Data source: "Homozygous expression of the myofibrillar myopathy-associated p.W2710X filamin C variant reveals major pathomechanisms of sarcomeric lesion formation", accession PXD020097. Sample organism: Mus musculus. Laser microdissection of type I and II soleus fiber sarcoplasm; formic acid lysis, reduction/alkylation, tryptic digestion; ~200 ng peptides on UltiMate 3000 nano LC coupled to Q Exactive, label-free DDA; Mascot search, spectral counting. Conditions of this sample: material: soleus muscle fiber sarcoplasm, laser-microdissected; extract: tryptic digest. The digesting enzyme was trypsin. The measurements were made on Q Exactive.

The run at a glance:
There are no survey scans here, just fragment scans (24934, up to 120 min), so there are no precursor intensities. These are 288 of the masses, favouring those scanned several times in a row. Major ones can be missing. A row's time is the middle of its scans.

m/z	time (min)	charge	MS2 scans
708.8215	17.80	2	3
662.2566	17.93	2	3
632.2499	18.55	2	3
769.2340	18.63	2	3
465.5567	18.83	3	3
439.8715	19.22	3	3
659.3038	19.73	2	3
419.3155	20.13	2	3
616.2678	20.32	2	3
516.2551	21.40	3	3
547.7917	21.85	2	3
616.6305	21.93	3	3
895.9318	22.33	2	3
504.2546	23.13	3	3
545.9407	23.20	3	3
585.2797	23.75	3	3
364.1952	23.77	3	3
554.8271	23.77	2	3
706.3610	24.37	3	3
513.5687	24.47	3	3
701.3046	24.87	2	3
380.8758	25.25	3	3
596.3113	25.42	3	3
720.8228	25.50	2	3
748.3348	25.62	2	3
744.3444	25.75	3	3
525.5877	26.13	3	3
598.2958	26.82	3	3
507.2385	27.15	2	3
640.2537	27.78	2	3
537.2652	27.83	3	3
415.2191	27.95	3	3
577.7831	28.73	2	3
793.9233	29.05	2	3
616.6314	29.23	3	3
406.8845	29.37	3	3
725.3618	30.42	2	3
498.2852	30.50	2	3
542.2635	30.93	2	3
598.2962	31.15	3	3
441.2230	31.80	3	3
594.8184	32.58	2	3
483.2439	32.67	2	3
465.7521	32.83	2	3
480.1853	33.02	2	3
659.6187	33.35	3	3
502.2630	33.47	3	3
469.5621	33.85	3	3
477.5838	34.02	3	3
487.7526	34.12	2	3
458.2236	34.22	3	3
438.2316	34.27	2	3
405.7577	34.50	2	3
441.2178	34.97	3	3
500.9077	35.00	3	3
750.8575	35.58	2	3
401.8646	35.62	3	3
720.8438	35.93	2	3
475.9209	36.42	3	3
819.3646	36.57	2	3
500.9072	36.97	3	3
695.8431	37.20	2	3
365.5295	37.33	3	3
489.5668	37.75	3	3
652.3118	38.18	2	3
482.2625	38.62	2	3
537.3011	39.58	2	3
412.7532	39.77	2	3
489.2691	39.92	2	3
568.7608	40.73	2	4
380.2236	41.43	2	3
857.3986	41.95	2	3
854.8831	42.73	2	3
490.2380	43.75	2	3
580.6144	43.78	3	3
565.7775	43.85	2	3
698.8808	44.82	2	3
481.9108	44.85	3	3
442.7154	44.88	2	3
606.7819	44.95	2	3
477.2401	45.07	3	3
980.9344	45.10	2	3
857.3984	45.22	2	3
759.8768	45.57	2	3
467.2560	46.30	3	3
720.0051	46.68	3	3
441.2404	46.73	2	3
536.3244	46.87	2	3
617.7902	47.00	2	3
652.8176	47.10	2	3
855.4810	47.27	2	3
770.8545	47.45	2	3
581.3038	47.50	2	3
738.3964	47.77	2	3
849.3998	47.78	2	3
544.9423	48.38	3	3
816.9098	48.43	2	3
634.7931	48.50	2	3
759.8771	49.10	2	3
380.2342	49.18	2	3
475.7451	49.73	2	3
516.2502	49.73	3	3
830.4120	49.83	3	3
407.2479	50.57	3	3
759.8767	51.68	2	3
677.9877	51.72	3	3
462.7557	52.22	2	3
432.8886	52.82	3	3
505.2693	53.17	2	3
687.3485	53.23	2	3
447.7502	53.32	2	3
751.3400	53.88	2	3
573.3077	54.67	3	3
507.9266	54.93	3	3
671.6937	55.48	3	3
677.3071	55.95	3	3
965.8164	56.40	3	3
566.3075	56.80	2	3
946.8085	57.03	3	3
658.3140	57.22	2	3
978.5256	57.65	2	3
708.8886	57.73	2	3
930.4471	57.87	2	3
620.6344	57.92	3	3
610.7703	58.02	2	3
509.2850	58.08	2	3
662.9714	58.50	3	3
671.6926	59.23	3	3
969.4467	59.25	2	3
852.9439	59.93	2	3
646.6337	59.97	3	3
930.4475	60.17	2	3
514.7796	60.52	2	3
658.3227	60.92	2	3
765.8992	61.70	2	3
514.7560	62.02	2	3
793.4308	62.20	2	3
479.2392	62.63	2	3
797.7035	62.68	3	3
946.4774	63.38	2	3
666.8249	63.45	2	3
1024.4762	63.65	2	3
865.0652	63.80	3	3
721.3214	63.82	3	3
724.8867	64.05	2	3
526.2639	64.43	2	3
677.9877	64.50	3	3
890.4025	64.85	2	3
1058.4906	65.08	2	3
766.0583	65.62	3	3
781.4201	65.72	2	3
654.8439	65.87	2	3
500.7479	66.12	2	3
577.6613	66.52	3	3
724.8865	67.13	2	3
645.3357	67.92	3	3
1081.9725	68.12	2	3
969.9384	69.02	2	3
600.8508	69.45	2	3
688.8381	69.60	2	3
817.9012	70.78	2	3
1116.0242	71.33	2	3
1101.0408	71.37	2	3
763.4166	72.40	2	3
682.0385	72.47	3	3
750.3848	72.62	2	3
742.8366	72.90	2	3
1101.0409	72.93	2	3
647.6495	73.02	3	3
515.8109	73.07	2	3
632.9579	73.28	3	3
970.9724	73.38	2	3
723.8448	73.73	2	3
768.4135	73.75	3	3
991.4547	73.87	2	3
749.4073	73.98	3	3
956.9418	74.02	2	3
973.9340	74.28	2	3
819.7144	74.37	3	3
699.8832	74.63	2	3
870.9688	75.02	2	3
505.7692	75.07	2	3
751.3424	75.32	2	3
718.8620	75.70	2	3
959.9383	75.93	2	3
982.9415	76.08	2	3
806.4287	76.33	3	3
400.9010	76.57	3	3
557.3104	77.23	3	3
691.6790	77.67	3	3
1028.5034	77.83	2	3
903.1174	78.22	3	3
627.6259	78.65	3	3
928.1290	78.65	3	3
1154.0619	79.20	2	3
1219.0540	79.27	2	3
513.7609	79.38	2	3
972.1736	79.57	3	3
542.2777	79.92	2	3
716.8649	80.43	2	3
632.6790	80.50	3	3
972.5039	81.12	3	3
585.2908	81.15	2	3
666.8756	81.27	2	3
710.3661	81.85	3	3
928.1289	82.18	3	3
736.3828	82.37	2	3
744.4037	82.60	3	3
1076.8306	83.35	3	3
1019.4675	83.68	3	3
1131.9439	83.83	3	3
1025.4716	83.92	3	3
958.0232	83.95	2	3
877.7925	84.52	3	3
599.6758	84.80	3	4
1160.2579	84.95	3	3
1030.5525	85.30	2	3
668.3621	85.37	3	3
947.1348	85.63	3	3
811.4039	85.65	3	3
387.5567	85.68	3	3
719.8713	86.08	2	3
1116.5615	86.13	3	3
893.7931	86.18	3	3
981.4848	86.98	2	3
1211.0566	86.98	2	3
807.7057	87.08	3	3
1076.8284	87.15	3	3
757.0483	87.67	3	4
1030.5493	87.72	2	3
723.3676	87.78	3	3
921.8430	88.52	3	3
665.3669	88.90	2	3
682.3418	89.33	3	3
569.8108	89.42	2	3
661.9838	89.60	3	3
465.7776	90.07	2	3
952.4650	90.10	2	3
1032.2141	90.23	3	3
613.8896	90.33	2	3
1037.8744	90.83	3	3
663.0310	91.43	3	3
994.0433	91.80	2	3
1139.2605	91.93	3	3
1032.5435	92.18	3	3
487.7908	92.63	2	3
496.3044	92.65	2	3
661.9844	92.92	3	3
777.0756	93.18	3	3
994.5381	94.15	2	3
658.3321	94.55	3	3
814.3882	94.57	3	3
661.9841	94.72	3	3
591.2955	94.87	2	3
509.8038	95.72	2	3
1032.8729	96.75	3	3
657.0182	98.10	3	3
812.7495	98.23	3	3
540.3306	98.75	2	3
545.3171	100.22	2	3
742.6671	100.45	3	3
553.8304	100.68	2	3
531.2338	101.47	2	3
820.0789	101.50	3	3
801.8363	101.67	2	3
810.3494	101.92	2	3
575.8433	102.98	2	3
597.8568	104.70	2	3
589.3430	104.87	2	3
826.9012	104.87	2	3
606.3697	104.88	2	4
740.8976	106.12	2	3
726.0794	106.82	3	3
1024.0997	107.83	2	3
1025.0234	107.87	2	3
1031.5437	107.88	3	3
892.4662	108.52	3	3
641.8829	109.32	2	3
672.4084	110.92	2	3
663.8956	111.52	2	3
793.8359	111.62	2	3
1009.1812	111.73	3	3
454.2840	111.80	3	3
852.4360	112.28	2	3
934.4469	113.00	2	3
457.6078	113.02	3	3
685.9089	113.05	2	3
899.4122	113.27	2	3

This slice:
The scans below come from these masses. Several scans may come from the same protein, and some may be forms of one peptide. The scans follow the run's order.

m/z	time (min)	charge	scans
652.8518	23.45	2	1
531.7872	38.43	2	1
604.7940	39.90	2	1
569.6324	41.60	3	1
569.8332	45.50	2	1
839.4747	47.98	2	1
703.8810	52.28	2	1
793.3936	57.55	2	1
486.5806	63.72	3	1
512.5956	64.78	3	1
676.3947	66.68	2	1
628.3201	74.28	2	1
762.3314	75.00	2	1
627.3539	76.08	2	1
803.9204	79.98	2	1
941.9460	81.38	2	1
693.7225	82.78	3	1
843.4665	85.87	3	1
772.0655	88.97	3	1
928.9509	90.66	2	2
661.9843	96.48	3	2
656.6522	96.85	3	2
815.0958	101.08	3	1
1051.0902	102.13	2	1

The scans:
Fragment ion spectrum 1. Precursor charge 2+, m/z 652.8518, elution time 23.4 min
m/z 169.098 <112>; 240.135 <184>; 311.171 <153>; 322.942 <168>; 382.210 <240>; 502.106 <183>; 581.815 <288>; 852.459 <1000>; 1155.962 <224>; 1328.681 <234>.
Top hit: AAPAAAPEPERPK (confidence 0.90)
Source protein: Myosin light chain 3 (Myl3, P09542)
Peaks accounted for:
* 169.098 = internal AP
* 240.135 = b3
* 311.171 = b4
* 382.210 = b5
* 581.815 = y11^2+
* 852.459 = y7

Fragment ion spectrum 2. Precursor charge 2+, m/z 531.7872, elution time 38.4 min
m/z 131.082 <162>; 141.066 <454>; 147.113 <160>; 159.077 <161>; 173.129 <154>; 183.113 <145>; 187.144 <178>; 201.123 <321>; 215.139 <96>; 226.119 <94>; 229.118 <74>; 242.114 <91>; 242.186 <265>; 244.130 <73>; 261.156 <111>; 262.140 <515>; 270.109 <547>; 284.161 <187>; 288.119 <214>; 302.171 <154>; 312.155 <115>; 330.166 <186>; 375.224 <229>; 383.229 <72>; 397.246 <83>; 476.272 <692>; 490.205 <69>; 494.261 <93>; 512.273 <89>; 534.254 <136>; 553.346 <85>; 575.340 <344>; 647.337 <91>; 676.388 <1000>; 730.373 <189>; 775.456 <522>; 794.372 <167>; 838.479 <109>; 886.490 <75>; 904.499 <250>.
Top hit: GTEVTVTIDK (confidence 0.99)
Source protein: Myomesin-3 (Myom3, A2ABU4)
Peaks accounted for:
* 131.082 = a2
* 141.066 = b2-18
* 147.113 = y1
* 159.077 = b2
* 173.129 = internal VT-28
* 183.113 = internal VT-18
* 187.144 = internal TI-28
* 201.123 = internal VT
* 215.139 = internal TI
* 229.118 = internal EV
* 244.130 = y2-18
* 262.140 = y2
* 270.109 = b3-18
* 284.161 = internal TVT-18
* 288.119 = b3
* 302.171 = internal TVT
* 312.155 = internal TEV-18
* 330.166 = internal TEV
* 375.224 = y3
* 476.272 = y4
* 575.340 = y5
* 676.388 = y6
* 775.456 = y7
* 886.490 = y8-18
* 904.499 = y8

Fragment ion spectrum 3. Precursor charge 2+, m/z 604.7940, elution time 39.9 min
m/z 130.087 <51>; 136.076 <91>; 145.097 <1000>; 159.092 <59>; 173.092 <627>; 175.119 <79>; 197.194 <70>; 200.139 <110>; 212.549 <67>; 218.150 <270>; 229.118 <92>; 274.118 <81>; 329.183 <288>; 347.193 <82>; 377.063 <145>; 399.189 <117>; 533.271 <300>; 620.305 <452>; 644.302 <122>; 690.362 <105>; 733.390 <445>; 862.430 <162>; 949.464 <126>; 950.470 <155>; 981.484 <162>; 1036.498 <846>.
Top hit: TASSELSWEAK (confidence 0.99)
Source protein: Myomesin-3 (Myom3, A2ABU4)
Peaks accounted for:
* 130.087 = y1-17
* 145.097 = a2
* 159.092 = imm. W
* 173.092 = b2
* 200.139 = y2-18
* 218.150 = y2
* 274.118 = internal SW
* 329.183 = y3-18
* 347.193 = y3
* 533.271 = y4
* 620.305 = y5
* 733.390 = y6
* 862.430 = y7
* 949.464 = y8
* 1036.498 = y9

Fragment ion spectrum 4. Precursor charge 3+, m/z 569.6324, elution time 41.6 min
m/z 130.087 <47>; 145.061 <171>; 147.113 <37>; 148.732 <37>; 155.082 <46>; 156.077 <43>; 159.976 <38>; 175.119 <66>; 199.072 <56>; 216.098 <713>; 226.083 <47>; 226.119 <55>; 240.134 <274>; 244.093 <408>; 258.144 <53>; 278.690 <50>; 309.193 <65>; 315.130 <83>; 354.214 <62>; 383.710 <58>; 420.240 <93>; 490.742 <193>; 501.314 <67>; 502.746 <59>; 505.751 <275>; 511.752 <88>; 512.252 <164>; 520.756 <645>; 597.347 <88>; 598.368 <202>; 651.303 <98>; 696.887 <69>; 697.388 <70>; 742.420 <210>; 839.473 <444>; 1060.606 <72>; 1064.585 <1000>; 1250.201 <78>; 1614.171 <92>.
Top hit: (+57.02)-DAAAEKPGAPGSPLNVR (confidence 0.70)
Source protein: Myomesin-3 (Myom3, A2ABU4), if the peptide is right
Peaks accounted for:
* 145.061 = a1
* 155.082 = internal PG
* 175.119 = y1
* 216.098 = a2
* 226.083 = b2-18
* 226.119 = internal PGA
* 240.134 = internal EK-18
* 244.093 = b2
* 258.144 = internal EK
* 315.130 = b3
* 354.214 = internal KPGA
* 420.240 = y8^2+
* 501.314 = y4
* 502.746 = b11-18^2+
* 511.752 = b11^2+
* 598.368 = y5
* 696.887 = y14^2+
* 697.388 = y14^2+ M+1
* 742.420 = y7
* 839.473 = y8
* 1064.585 = y11

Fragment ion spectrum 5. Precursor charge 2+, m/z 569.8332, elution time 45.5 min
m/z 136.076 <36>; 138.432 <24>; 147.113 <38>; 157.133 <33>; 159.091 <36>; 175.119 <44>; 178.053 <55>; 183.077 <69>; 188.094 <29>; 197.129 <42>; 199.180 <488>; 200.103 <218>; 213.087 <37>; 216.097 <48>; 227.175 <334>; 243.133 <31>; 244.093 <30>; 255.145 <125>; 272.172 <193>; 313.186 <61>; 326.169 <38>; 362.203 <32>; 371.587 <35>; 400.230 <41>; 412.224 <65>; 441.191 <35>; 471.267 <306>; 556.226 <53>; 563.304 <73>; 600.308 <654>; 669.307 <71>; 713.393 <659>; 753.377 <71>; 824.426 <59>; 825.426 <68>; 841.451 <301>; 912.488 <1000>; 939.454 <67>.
Top hit: LLAQIEAQPR (confidence 0.99)
Source protein: Cullin-associated NEDD8-dissociated protein 2 (Cand2, Q6ZQ73)
Peaks accounted for:
* 175.119 = y1
* 199.180 = a2
* 200.103 = internal AQ
* 227.175 = b2
* 243.133 = internal IE
* 255.145 = y2-17
* 272.172 = y2
* 313.186 = internal LAQ
* 400.230 = y3
* 412.224 = y7-18^2+
* 471.267 = y4
* 600.308 = y5
* 713.393 = y6
* 824.426 = y7-17
* 841.451 = y7
* 912.488 = y8

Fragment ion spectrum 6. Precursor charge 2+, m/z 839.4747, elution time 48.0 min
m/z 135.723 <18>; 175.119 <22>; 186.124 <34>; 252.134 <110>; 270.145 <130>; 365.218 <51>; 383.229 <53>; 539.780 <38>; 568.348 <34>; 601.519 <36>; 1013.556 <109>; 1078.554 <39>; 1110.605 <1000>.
Top hit: GKPATLPPPAQVQAFR (confidence 0.90)
Source protein: Myomesin-3 (Myom3, A2ABU4)
Peaks accounted for:
* 175.119 = y1
* 186.124 = b2
* 252.134 = internal PAT-18
* 270.145 = internal PAT
* 383.229 = internal PATL
* 568.348 = b6
* 1013.556 = y9
* 1110.605 = y10

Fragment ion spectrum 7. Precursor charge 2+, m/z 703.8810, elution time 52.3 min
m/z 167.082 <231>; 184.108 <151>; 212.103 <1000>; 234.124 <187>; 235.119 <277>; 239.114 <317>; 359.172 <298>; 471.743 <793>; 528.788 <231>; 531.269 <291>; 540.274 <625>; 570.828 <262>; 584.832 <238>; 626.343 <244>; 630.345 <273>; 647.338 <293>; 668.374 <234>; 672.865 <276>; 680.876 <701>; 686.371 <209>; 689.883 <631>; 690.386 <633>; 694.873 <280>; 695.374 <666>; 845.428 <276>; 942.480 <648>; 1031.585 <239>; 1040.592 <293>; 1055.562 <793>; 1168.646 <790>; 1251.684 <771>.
Top hit: no confident match

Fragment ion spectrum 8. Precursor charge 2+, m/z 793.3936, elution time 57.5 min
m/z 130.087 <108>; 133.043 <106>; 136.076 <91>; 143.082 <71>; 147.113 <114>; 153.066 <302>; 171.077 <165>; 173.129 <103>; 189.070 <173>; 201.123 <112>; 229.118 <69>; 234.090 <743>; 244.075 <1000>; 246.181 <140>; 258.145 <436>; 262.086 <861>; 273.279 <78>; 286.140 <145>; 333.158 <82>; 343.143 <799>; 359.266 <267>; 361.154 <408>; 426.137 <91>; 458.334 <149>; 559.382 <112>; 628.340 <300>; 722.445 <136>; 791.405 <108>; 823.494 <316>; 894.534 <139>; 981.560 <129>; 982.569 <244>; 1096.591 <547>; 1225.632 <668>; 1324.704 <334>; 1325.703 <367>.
Top hit: C(+57.02)TVEDSATYTVLVK (confidence 0.99)
Source protein: Myomesin-3 (Myom3, A2ABU4)
Peaks accounted for:
* 130.087 = y1-17
* 133.043 = a1
* 136.076 = imm. Y
* 147.113 = y1
* 173.129 = internal TV-28
* 201.123 = internal TV
* 229.118 = internal VE
* 234.090 = a2
* 244.075 = b2-18
* 246.181 = y2
* 262.086 = b2
* 333.158 = a3
* 343.143 = b3-18
* 359.266 = y3
* 361.154 = b3
* 458.334 = y4
* 559.382 = y5
* 722.445 = y6
* 823.494 = y7
* 894.534 = y8
* 981.560 = y9
* 1096.591 = y10
* 1225.632 = y11
* 1324.704 = y12
* 1325.703 = y12 M+1

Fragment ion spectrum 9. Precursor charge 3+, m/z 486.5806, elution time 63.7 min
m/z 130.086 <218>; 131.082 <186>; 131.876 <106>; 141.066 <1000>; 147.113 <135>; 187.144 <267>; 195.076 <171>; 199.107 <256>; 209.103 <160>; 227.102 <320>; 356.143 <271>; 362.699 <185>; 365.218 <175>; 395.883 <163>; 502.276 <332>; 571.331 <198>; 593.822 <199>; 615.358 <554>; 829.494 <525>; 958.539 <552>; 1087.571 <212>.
Top hit: GTDPEETILHAFK (confidence 0.99)
Source protein: Myosin regulatory light chain 10 (Myl10, Q62082)
Peaks accounted for:
* 130.086 = y1-17
* 131.082 = a2
* 141.066 = b2-18
* 147.113 = y1
* 199.107 = internal PE-28
* 209.103 = internal HA
* 227.102 = internal PE
* 356.143 = internal PEE
* 365.218 = y3
* 502.276 = y4
* 615.358 = y5
* 829.494 = y7
* 958.539 = y8
* 1087.571 = y9

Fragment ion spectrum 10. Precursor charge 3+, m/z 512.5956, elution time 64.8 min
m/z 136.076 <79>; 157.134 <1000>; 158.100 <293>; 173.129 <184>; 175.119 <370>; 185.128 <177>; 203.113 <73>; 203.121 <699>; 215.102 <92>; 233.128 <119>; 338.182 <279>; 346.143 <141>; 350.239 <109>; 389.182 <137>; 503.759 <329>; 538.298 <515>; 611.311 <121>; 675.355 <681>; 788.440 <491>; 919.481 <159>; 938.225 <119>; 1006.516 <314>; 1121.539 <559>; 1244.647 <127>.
Top hit: AIMVDSMLHTVYR (confidence 0.99)
Source protein: Ryanodine receptor 1 (Ryr1, E9PZQ0)
Peaks accounted for:
* 136.076 = imm. Y
* 157.134 = a2
* 175.119 = y1
* 185.128 = b2
* 215.102 = internal VD
* 338.182 = y2
* 346.143 = internal MVD
* 503.759 = y8^2+
* 538.298 = y4
* 675.355 = y5
* 788.440 = y6
* 919.481 = y7
* 1006.516 = y8
* 1121.539 = y9

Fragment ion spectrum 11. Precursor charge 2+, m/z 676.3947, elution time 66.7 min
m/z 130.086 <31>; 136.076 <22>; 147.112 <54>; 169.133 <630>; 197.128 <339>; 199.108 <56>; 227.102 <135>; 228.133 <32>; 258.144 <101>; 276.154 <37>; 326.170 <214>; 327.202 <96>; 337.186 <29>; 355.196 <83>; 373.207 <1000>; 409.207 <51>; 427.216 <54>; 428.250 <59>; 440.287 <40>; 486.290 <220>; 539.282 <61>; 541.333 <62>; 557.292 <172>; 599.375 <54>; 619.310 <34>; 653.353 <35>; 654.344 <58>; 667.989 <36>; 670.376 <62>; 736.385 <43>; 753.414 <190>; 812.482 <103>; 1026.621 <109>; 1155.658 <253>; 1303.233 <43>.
Top hit: PVETLNVIIPEK (confidence 0.99)
Source protein: Ryanodine receptor 1 (Ryr1, E9PZQ0)
Peaks accounted for:
* 130.086 = y1-17
* 147.112 = y1
* 169.133 = a2
* 197.128 = b2
* 199.108 = internal PE-28
* 227.102 = internal PE
* 228.133 = internal LN
* 258.144 = y2-18
* 276.154 = y2
* 326.170 = b3
* 327.202 = internal LNV
* 355.196 = y3-18
* 373.207 = y3
* 409.207 = b4-18
* 427.216 = b4
* 428.250 = internal TLNV
* 440.287 = internal LNVI
* 486.290 = y4
* 599.375 = y5
* 654.344 = b6
* 736.385 = b7-17
* 753.414 = b7
* 812.482 = y7
* 1026.621 = y9
* 1155.658 = y10

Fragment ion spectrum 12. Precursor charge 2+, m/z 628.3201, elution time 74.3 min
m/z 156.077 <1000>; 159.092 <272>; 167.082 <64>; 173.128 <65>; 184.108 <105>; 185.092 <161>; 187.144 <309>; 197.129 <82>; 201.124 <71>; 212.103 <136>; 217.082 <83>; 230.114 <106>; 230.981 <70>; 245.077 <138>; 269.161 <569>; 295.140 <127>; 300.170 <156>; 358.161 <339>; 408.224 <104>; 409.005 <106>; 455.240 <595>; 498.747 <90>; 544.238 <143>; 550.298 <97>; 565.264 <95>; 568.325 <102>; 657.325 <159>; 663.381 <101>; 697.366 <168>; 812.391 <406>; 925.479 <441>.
Top hit: AGTTLDEIWLH (confidence 0.99)
Source protein: Myomesin-3 (Myom3, A2ABU4)
Peaks accounted for:
* 156.077 = y1
* 159.092 = imm. W
* 212.103 = b3-18
* 217.082 = internal DE-28
* 230.114 = b3
* 245.077 = internal DE
* 269.161 = y2
* 300.170 = internal IW
* 358.161 = internal LDE
* 455.240 = y3
* 544.238 = internal DEIW
* 568.325 = y4
* 697.366 = y5
* 812.391 = y6
* 925.479 = y7

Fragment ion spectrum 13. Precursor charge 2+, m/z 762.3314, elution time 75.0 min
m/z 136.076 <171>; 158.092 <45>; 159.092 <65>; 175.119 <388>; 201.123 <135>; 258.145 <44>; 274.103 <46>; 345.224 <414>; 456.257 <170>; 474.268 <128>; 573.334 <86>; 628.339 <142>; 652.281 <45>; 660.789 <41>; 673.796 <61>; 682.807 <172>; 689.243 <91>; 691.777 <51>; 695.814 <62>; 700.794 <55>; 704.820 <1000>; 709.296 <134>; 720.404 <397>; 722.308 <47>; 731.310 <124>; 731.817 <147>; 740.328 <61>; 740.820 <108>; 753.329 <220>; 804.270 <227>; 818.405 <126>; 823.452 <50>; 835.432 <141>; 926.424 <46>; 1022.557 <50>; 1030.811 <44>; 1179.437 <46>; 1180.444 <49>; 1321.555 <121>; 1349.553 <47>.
Top hit: DTGTYEDFVEGLR plus a sodium ion in place of a proton (+21.982 Da), site not determined (confidence 0.90)
Source protein: Myosin light chain 3 (Myl3, P09542)
Peaks accounted for:
* 136.076 = imm. Y
* 158.092 = y1-17
* 175.119 = y1
* 274.103 = b3
* 345.224 = y3
* 456.257 = y4-18
* 474.268 = y4
* 573.334 = y5
* 689.243 = b6
* 695.814 = y12-18^2+
* 704.820 = y12^2+
* 720.404 = y6
* 753.329 = p-18^2+
* 804.270 = b7
* 818.405 = y7-17
* 835.432 = y7
* 1179.437 = b10
* 1180.444 = b10 M+1
* 1321.555 = a12
* 1349.553 = b12

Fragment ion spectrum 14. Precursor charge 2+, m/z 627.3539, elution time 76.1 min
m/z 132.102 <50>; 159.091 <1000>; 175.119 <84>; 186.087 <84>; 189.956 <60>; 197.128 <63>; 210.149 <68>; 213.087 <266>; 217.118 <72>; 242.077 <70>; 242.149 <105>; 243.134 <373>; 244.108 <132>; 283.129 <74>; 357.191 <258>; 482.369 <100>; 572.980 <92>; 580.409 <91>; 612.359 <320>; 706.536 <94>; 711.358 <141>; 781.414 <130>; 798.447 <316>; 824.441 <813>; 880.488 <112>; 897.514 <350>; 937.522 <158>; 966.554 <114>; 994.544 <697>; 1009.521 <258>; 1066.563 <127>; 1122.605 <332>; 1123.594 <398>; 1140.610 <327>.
Top hit: LGWVRPDLGQL (confidence 0.99)
Source protein: NADH dehydrogenase [ubiquinone] 1 alpha subcomplex subunit 8 (Ndufa8, Q9DCJ5)
Peaks accounted for:
* 132.102 = y1
* 159.091 = imm. W
* 186.087 = internal GQ
* 213.087 = internal PD
* 242.149 = y2-18
* 243.134 = y2-17
* 244.108 = internal GW
* 357.191 = b3
* 612.359 = b5
* 781.414 = y7-17
* 798.447 = y7
* 824.441 = b7
* 880.488 = y8-17
* 897.514 = y8
* 937.522 = b8
* 966.554 = a9
* 994.544 = b9
* 1066.563 = y9-17
* 1122.605 = b10
* 1123.594 = y10-17
* 1140.610 = y10

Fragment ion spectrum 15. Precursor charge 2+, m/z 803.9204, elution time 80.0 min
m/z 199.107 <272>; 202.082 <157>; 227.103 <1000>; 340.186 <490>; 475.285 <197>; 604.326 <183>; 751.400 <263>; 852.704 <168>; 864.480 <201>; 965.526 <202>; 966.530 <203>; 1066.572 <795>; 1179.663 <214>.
Top hit: SNPELTTLFESIQK (confidence 0.99)
Source protein: Cullin-associated NEDD8-dissociated protein 2 (Cand2, Q6ZQ73)
Peaks accounted for:
* 199.107 = internal PE-28
* 202.082 = b2
* 227.103 = internal PE
* 340.186 = internal PEL
* 475.285 = y4
* 604.326 = y5
* 751.400 = y6
* 864.480 = y7
* 965.526 = y8
* 966.530 = y8 M+1
* 1066.572 = y9
* 1179.663 = y10

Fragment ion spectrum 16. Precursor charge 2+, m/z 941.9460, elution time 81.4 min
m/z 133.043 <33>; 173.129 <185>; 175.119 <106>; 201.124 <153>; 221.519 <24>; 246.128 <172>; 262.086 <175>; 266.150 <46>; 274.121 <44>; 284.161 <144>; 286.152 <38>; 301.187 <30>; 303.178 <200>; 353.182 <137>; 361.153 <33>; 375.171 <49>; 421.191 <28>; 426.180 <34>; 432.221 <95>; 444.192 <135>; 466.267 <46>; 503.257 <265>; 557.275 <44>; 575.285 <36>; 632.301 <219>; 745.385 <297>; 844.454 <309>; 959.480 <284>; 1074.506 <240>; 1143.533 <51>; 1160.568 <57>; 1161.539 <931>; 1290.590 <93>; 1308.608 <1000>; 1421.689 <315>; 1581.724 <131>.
Top hit: SLTC(+57.02)LFSDDVLEAEQR (confidence 0.99)
Source protein: Myomesin-3 (Myom3, A2ABU4)
Peaks accounted for:
* 133.043 = imm. C(cam)
* 173.129 = a2
* 175.119 = y1
* 201.124 = b2
* 246.128 = internal C(+57.02)L-28
* 262.086 = internal TC(+57.02)
* 274.121 = internal C(+57.02)L
* 284.161 = b3-18
* 286.152 = y2-17
* 303.178 = y2
* 375.171 = internal LTC(+57.02)
* 421.191 = internal C(+57.02)LF
* 432.221 = y3
* 444.192 = b4-18
* 503.257 = y4
* 557.275 = b5-18
* 575.285 = b5
* 632.301 = y5
* 745.385 = y6
* 844.454 = y7
* 959.480 = y8
* 1074.506 = y9
* 1143.533 = y10-18
* 1161.539 = y10
* 1290.590 = y11-18
* 1308.608 = y11
* 1421.689 = y12
* 1581.724 = y13

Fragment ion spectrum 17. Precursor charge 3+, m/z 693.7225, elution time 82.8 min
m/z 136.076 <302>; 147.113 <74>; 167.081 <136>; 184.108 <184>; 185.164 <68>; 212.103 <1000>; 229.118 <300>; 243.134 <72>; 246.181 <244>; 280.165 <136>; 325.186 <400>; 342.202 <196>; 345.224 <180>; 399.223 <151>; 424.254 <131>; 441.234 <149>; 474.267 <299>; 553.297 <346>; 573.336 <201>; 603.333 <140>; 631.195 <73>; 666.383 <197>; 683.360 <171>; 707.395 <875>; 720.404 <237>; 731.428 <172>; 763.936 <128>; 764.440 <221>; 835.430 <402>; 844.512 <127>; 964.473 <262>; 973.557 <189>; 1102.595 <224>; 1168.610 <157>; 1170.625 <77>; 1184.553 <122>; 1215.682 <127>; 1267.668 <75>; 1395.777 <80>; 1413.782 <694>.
Top hit: (+57.02)-PGIVELPTLEELKVEEVK (confidence 0.70)
Source protein: NADH dehydrogenase [ubiquinone] 1 alpha subcomplex subunit 8 (Ndufa8, Q9DCJ5), if the peptide is right
Peaks accounted for:
* 147.113 = y1
* 184.108 = a2
* 212.103 = b2
* 229.118 = internal VE
* 243.134 = internal EL
* 246.181 = y2
* 325.186 = b3
* 342.202 = internal IVE
* 399.223 = internal GIVE
* 424.254 = b4
* 441.234 = internal ELPT
* 553.297 = b5
* 603.333 = y5
* 666.383 = b6
* 683.360 = internal PTLEEL
* 707.395 = y12^2+
* 731.428 = y6
* 763.936 = y13^2+
* 764.440 = y13^2+ M+1
* 844.512 = y7
* 973.557 = y8
* 1102.595 = y9
* 1215.682 = y10
* 1395.777 = y12-18
* 1413.782 = y12

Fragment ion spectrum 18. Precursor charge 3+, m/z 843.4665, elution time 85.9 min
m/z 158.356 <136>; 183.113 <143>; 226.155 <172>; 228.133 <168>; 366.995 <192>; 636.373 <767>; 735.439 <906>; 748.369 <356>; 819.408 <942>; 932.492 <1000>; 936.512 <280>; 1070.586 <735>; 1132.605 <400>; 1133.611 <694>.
Top hit: FSTVPKPDVVVQVSILAETEEIK (confidence 0.60)
Source protein: Phosphorylase b kinase regulatory subunit alpha, skeletal muscle isoform (Phka1, P18826), if the peptide is right
Peaks accounted for:
* 226.155 = internal PK
* 228.133 = internal VQ
* 636.373 = internal PKPDVV
* 748.369 = y6
* 819.408 = y7
* 932.492 = y8
* 1070.586 = b10
* 1132.605 = y10

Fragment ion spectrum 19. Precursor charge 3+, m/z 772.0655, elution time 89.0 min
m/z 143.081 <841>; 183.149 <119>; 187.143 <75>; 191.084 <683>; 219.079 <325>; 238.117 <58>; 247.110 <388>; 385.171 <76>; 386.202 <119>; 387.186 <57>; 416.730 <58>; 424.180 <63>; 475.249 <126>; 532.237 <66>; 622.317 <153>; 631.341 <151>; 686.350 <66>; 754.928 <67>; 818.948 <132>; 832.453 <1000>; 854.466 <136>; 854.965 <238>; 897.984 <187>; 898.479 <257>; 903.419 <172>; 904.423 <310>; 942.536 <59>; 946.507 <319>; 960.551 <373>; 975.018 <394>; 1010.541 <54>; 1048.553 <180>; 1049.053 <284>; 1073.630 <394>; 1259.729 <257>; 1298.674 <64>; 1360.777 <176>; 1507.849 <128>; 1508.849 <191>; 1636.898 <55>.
Top hit: SMFGPSAEFTSVLKPIFAQEK (confidence 0.99)
Source protein: Myomesin-3 (Myom3, A2ABU4)
Peaks accounted for:
* 191.084 = a2
* 219.079 = b2
* 385.171 = internal PSAE
* 386.202 = y3-18
* 387.186 = y3-17
* 416.730 = y7^2+
* 475.249 = y4
* 532.237 = internal PSAEF
* 622.317 = y5
* 686.350 = internal PIFAQE
* 818.948 = y14^2+
* 832.453 = y7
* 854.466 = y15^2+
* 854.965 = y15^2+ M+1
* 897.984 = y16^2+
* 898.479 = y16^2+ M+1
* 942.536 = y8-18
* 946.507 = y17^2+
* 960.551 = y8
* 975.018 = y18^2+
* 1048.553 = y19^2+
* 1049.053 = y19^2+ M+1
* 1073.630 = y9
* 1259.729 = y11
* 1360.777 = y12
* 1507.849 = y13
* 1508.849 = y13 M+1
* 1636.898 = y14

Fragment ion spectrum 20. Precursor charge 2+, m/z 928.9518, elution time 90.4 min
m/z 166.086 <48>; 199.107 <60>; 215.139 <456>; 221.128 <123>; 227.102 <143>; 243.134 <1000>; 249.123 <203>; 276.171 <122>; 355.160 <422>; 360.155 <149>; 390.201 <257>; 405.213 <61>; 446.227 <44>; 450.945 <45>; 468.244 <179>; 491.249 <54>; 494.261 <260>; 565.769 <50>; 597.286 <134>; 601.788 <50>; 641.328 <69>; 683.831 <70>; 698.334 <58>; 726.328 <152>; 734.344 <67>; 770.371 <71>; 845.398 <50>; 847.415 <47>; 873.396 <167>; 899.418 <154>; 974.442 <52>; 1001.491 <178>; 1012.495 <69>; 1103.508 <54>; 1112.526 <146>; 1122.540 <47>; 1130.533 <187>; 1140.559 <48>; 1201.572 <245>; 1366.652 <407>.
Top hit: IEFTPEQIEEFKEAF (confidence 0.99)
Source protein: Myosin light chain 3 (Myl3, P09542)
Peaks accounted for:
* 166.086 = y1
* 199.107 = internal TP
* 215.139 = a2
* 221.128 = internal FT-28
* 227.102 = internal PE
* 243.134 = b2
* 249.123 = internal FT
* 276.171 = internal FK
* 355.160 = internal PEQ
* 390.201 = b3
* 405.213 = internal EFK
* 468.244 = internal PEQI
* 491.249 = b4
* 494.261 = y4
* 597.286 = internal PEQIE
* 641.328 = y5
* 683.831 = y11^2+
* 726.328 = internal PEQIEE
* 734.344 = y12^2+
* 770.371 = y6
* 845.398 = b7
* 899.418 = y7
* 1012.495 = y8
* 1122.540 = y9-18
* 1140.559 = y9
* 1366.652 = y11

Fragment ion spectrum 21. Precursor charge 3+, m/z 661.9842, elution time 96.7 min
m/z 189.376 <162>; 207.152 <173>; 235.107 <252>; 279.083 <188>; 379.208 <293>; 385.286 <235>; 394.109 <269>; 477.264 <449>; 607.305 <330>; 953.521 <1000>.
Top hit: M(+15.99)MDFETFLPMLQHISK (confidence 0.40) / MM(+15.99)DFETFLPMLQHISK (confidence 0.20)
Source protein: Myosin light chain 3 (Myl3, P09542), if the peptide is right
Peaks accounted for (best match):
* 279.083 = b2
* 379.208 = internal LQH
* 394.109 = b3
* 477.264 = y8^2+
* 607.305 = internal PMLQH
* 953.521 = y8

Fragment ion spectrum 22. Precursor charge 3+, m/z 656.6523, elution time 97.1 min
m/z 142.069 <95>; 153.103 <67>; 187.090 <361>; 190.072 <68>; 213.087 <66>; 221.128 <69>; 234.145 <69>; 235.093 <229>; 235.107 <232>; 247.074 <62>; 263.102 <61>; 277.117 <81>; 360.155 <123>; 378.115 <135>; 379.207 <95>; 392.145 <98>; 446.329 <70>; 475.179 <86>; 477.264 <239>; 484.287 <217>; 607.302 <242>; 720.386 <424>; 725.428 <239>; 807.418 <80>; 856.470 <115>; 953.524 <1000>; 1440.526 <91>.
Top hit: MMDFETFLPMLQHISK (confidence 0.90)
Source protein: Myosin light chain 3 (Myl3, P09542)
Peaks accounted for:
* 234.145 = y2
* 235.093 = a2
* 235.107 = internal DF-28
* 247.074 = internal MD
* 263.102 = internal DF
* 277.117 = internal FE
* 378.115 = b3
* 379.207 = internal LQH
* 392.145 = internal DFE
* 477.264 = y8^2+
* 484.287 = y4
* 607.302 = internal PMLQH
* 720.386 = internal PMLQHI
* 725.428 = y6
* 856.470 = y7
* 953.524 = y8

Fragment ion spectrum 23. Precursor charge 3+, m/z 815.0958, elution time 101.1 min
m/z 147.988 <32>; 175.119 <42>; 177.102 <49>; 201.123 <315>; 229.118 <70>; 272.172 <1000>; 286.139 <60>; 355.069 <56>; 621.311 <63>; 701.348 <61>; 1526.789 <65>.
Top hit: DIGFNVAVLLTNLSEHVPHDPR (confidence 0.90)
Source protein: Ryanodine receptor 1 (Ryr1, E9PZQ0)
Peaks accounted for:
* 175.119 = y1
* 201.123 = a2
* 229.118 = b2
* 272.172 = y2
* 286.139 = b3
* 621.311 = y5
* 701.348 = y12^2+

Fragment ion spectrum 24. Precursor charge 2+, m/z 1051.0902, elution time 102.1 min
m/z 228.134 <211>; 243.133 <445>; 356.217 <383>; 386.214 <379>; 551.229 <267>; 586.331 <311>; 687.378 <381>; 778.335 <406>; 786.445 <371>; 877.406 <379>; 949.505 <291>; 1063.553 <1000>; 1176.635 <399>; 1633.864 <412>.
Top hit: ELLLQTNLINYVTSIRPN (confidence 0.99)
Source protein: Ryanodine receptor 1 (Ryr1, E9PZQ0)
Peaks accounted for:
* 228.134 = internal NL
* 243.133 = b2
* 356.217 = b3
* 386.214 = y3
* 586.331 = y5
* 687.378 = y6
* 786.445 = y7
* 949.505 = y8
* 1063.553 = y9
* 1176.635 = y10

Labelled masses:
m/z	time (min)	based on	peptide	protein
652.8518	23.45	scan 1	AAPAAAPEPERPK	Myl3
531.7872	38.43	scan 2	GTEVTVTIDK	Myom3
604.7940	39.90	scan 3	TASSELSWEAK	Myom3
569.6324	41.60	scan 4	(+57.02)-DAAAEKPGAPGSPLNVR (uncertain)	Myom3, if the peptide is right
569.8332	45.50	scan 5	LLAQIEAQPR	Cand2
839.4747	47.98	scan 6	GKPATLPPPAQVQAFR	Myom3
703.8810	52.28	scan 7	no label	-
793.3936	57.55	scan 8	C(+57.02)TVEDSATYTVLVK	Myom3
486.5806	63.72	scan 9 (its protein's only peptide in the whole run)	GTDPEETILHAFK	Myl10 (rests on one peptide)
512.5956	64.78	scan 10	AIMVDSMLHTVYR	Ryr1
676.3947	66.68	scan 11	PVETLNVIIPEK	Ryr1
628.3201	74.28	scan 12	AGTTLDEIWLH	Myom3
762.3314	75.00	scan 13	DTGTYEDFVEGLR + a sodium ion in place of a proton (+21.982 Da) (site open)	Myl3
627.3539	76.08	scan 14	LGWVRPDLGQL	Ndufa8
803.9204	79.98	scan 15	SNPELTTLFESIQK	Cand2
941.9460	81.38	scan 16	SLTC(+57.02)LFSDDVLEAEQR	Myom3
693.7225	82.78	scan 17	(+57.02)-PGIVELPTLEELKVEEVK (uncertain)	Ndufa8, if the peptide is right
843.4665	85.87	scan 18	FSTVPKPDVVVQVSILAETEEIK (uncertain)	Phka1, if the peptide is right
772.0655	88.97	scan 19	SMFGPSAEFTSVLKPIFAQEK	Myom3
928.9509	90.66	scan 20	IEFTPEQIEEFKEAF	Myl3
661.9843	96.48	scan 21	M(+15.99)MDFETFLPMLQHISK (only a guess)	Myl3, if the peptide is right
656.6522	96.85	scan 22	MMDFETFLPMLQHISK	Myl3
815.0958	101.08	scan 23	DIGFNVAVLLTNLSEHVPHDPR	Ryr1
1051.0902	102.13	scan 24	ELLLQTNLINYVTSIRPN	Ryr1

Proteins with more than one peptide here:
- Scans 1, 13, 20 and 22: 4 peptides of Myosin light chain 3 (Myl3, P09542). These scans cover residues 30-42, 53-67, 117-132 and 135-147 of its 204 residues. Scan 21 may belong here too.
- Scans 2, 3, 6, 8, 12, 16 and 19: 7 peptides of Myomesin-3 (Myom3, A2ABU4). These scans cover residues 74-84, 220-233, 265-285, 289-304, 598-613, 1271-1281 and 1389-1398 of its 1439 residues. Scan 4 may belong here too.
- Scans 5 and 15: 2 peptides of Cullin-associated NEDD8-dissociated protein 2 (Cand2, Q6ZQ73). These scans cover residues 899-908 and 1208-1221 of its 1235 residues.
- Scans 10, 11, 23 and 24: 4 peptides of Ryanodine receptor 1 (Ryr1, E9PZQ0). These scans cover residues 631-648, 2577-2589, 2740-2751 and 4141-4162 of its 5035 residues.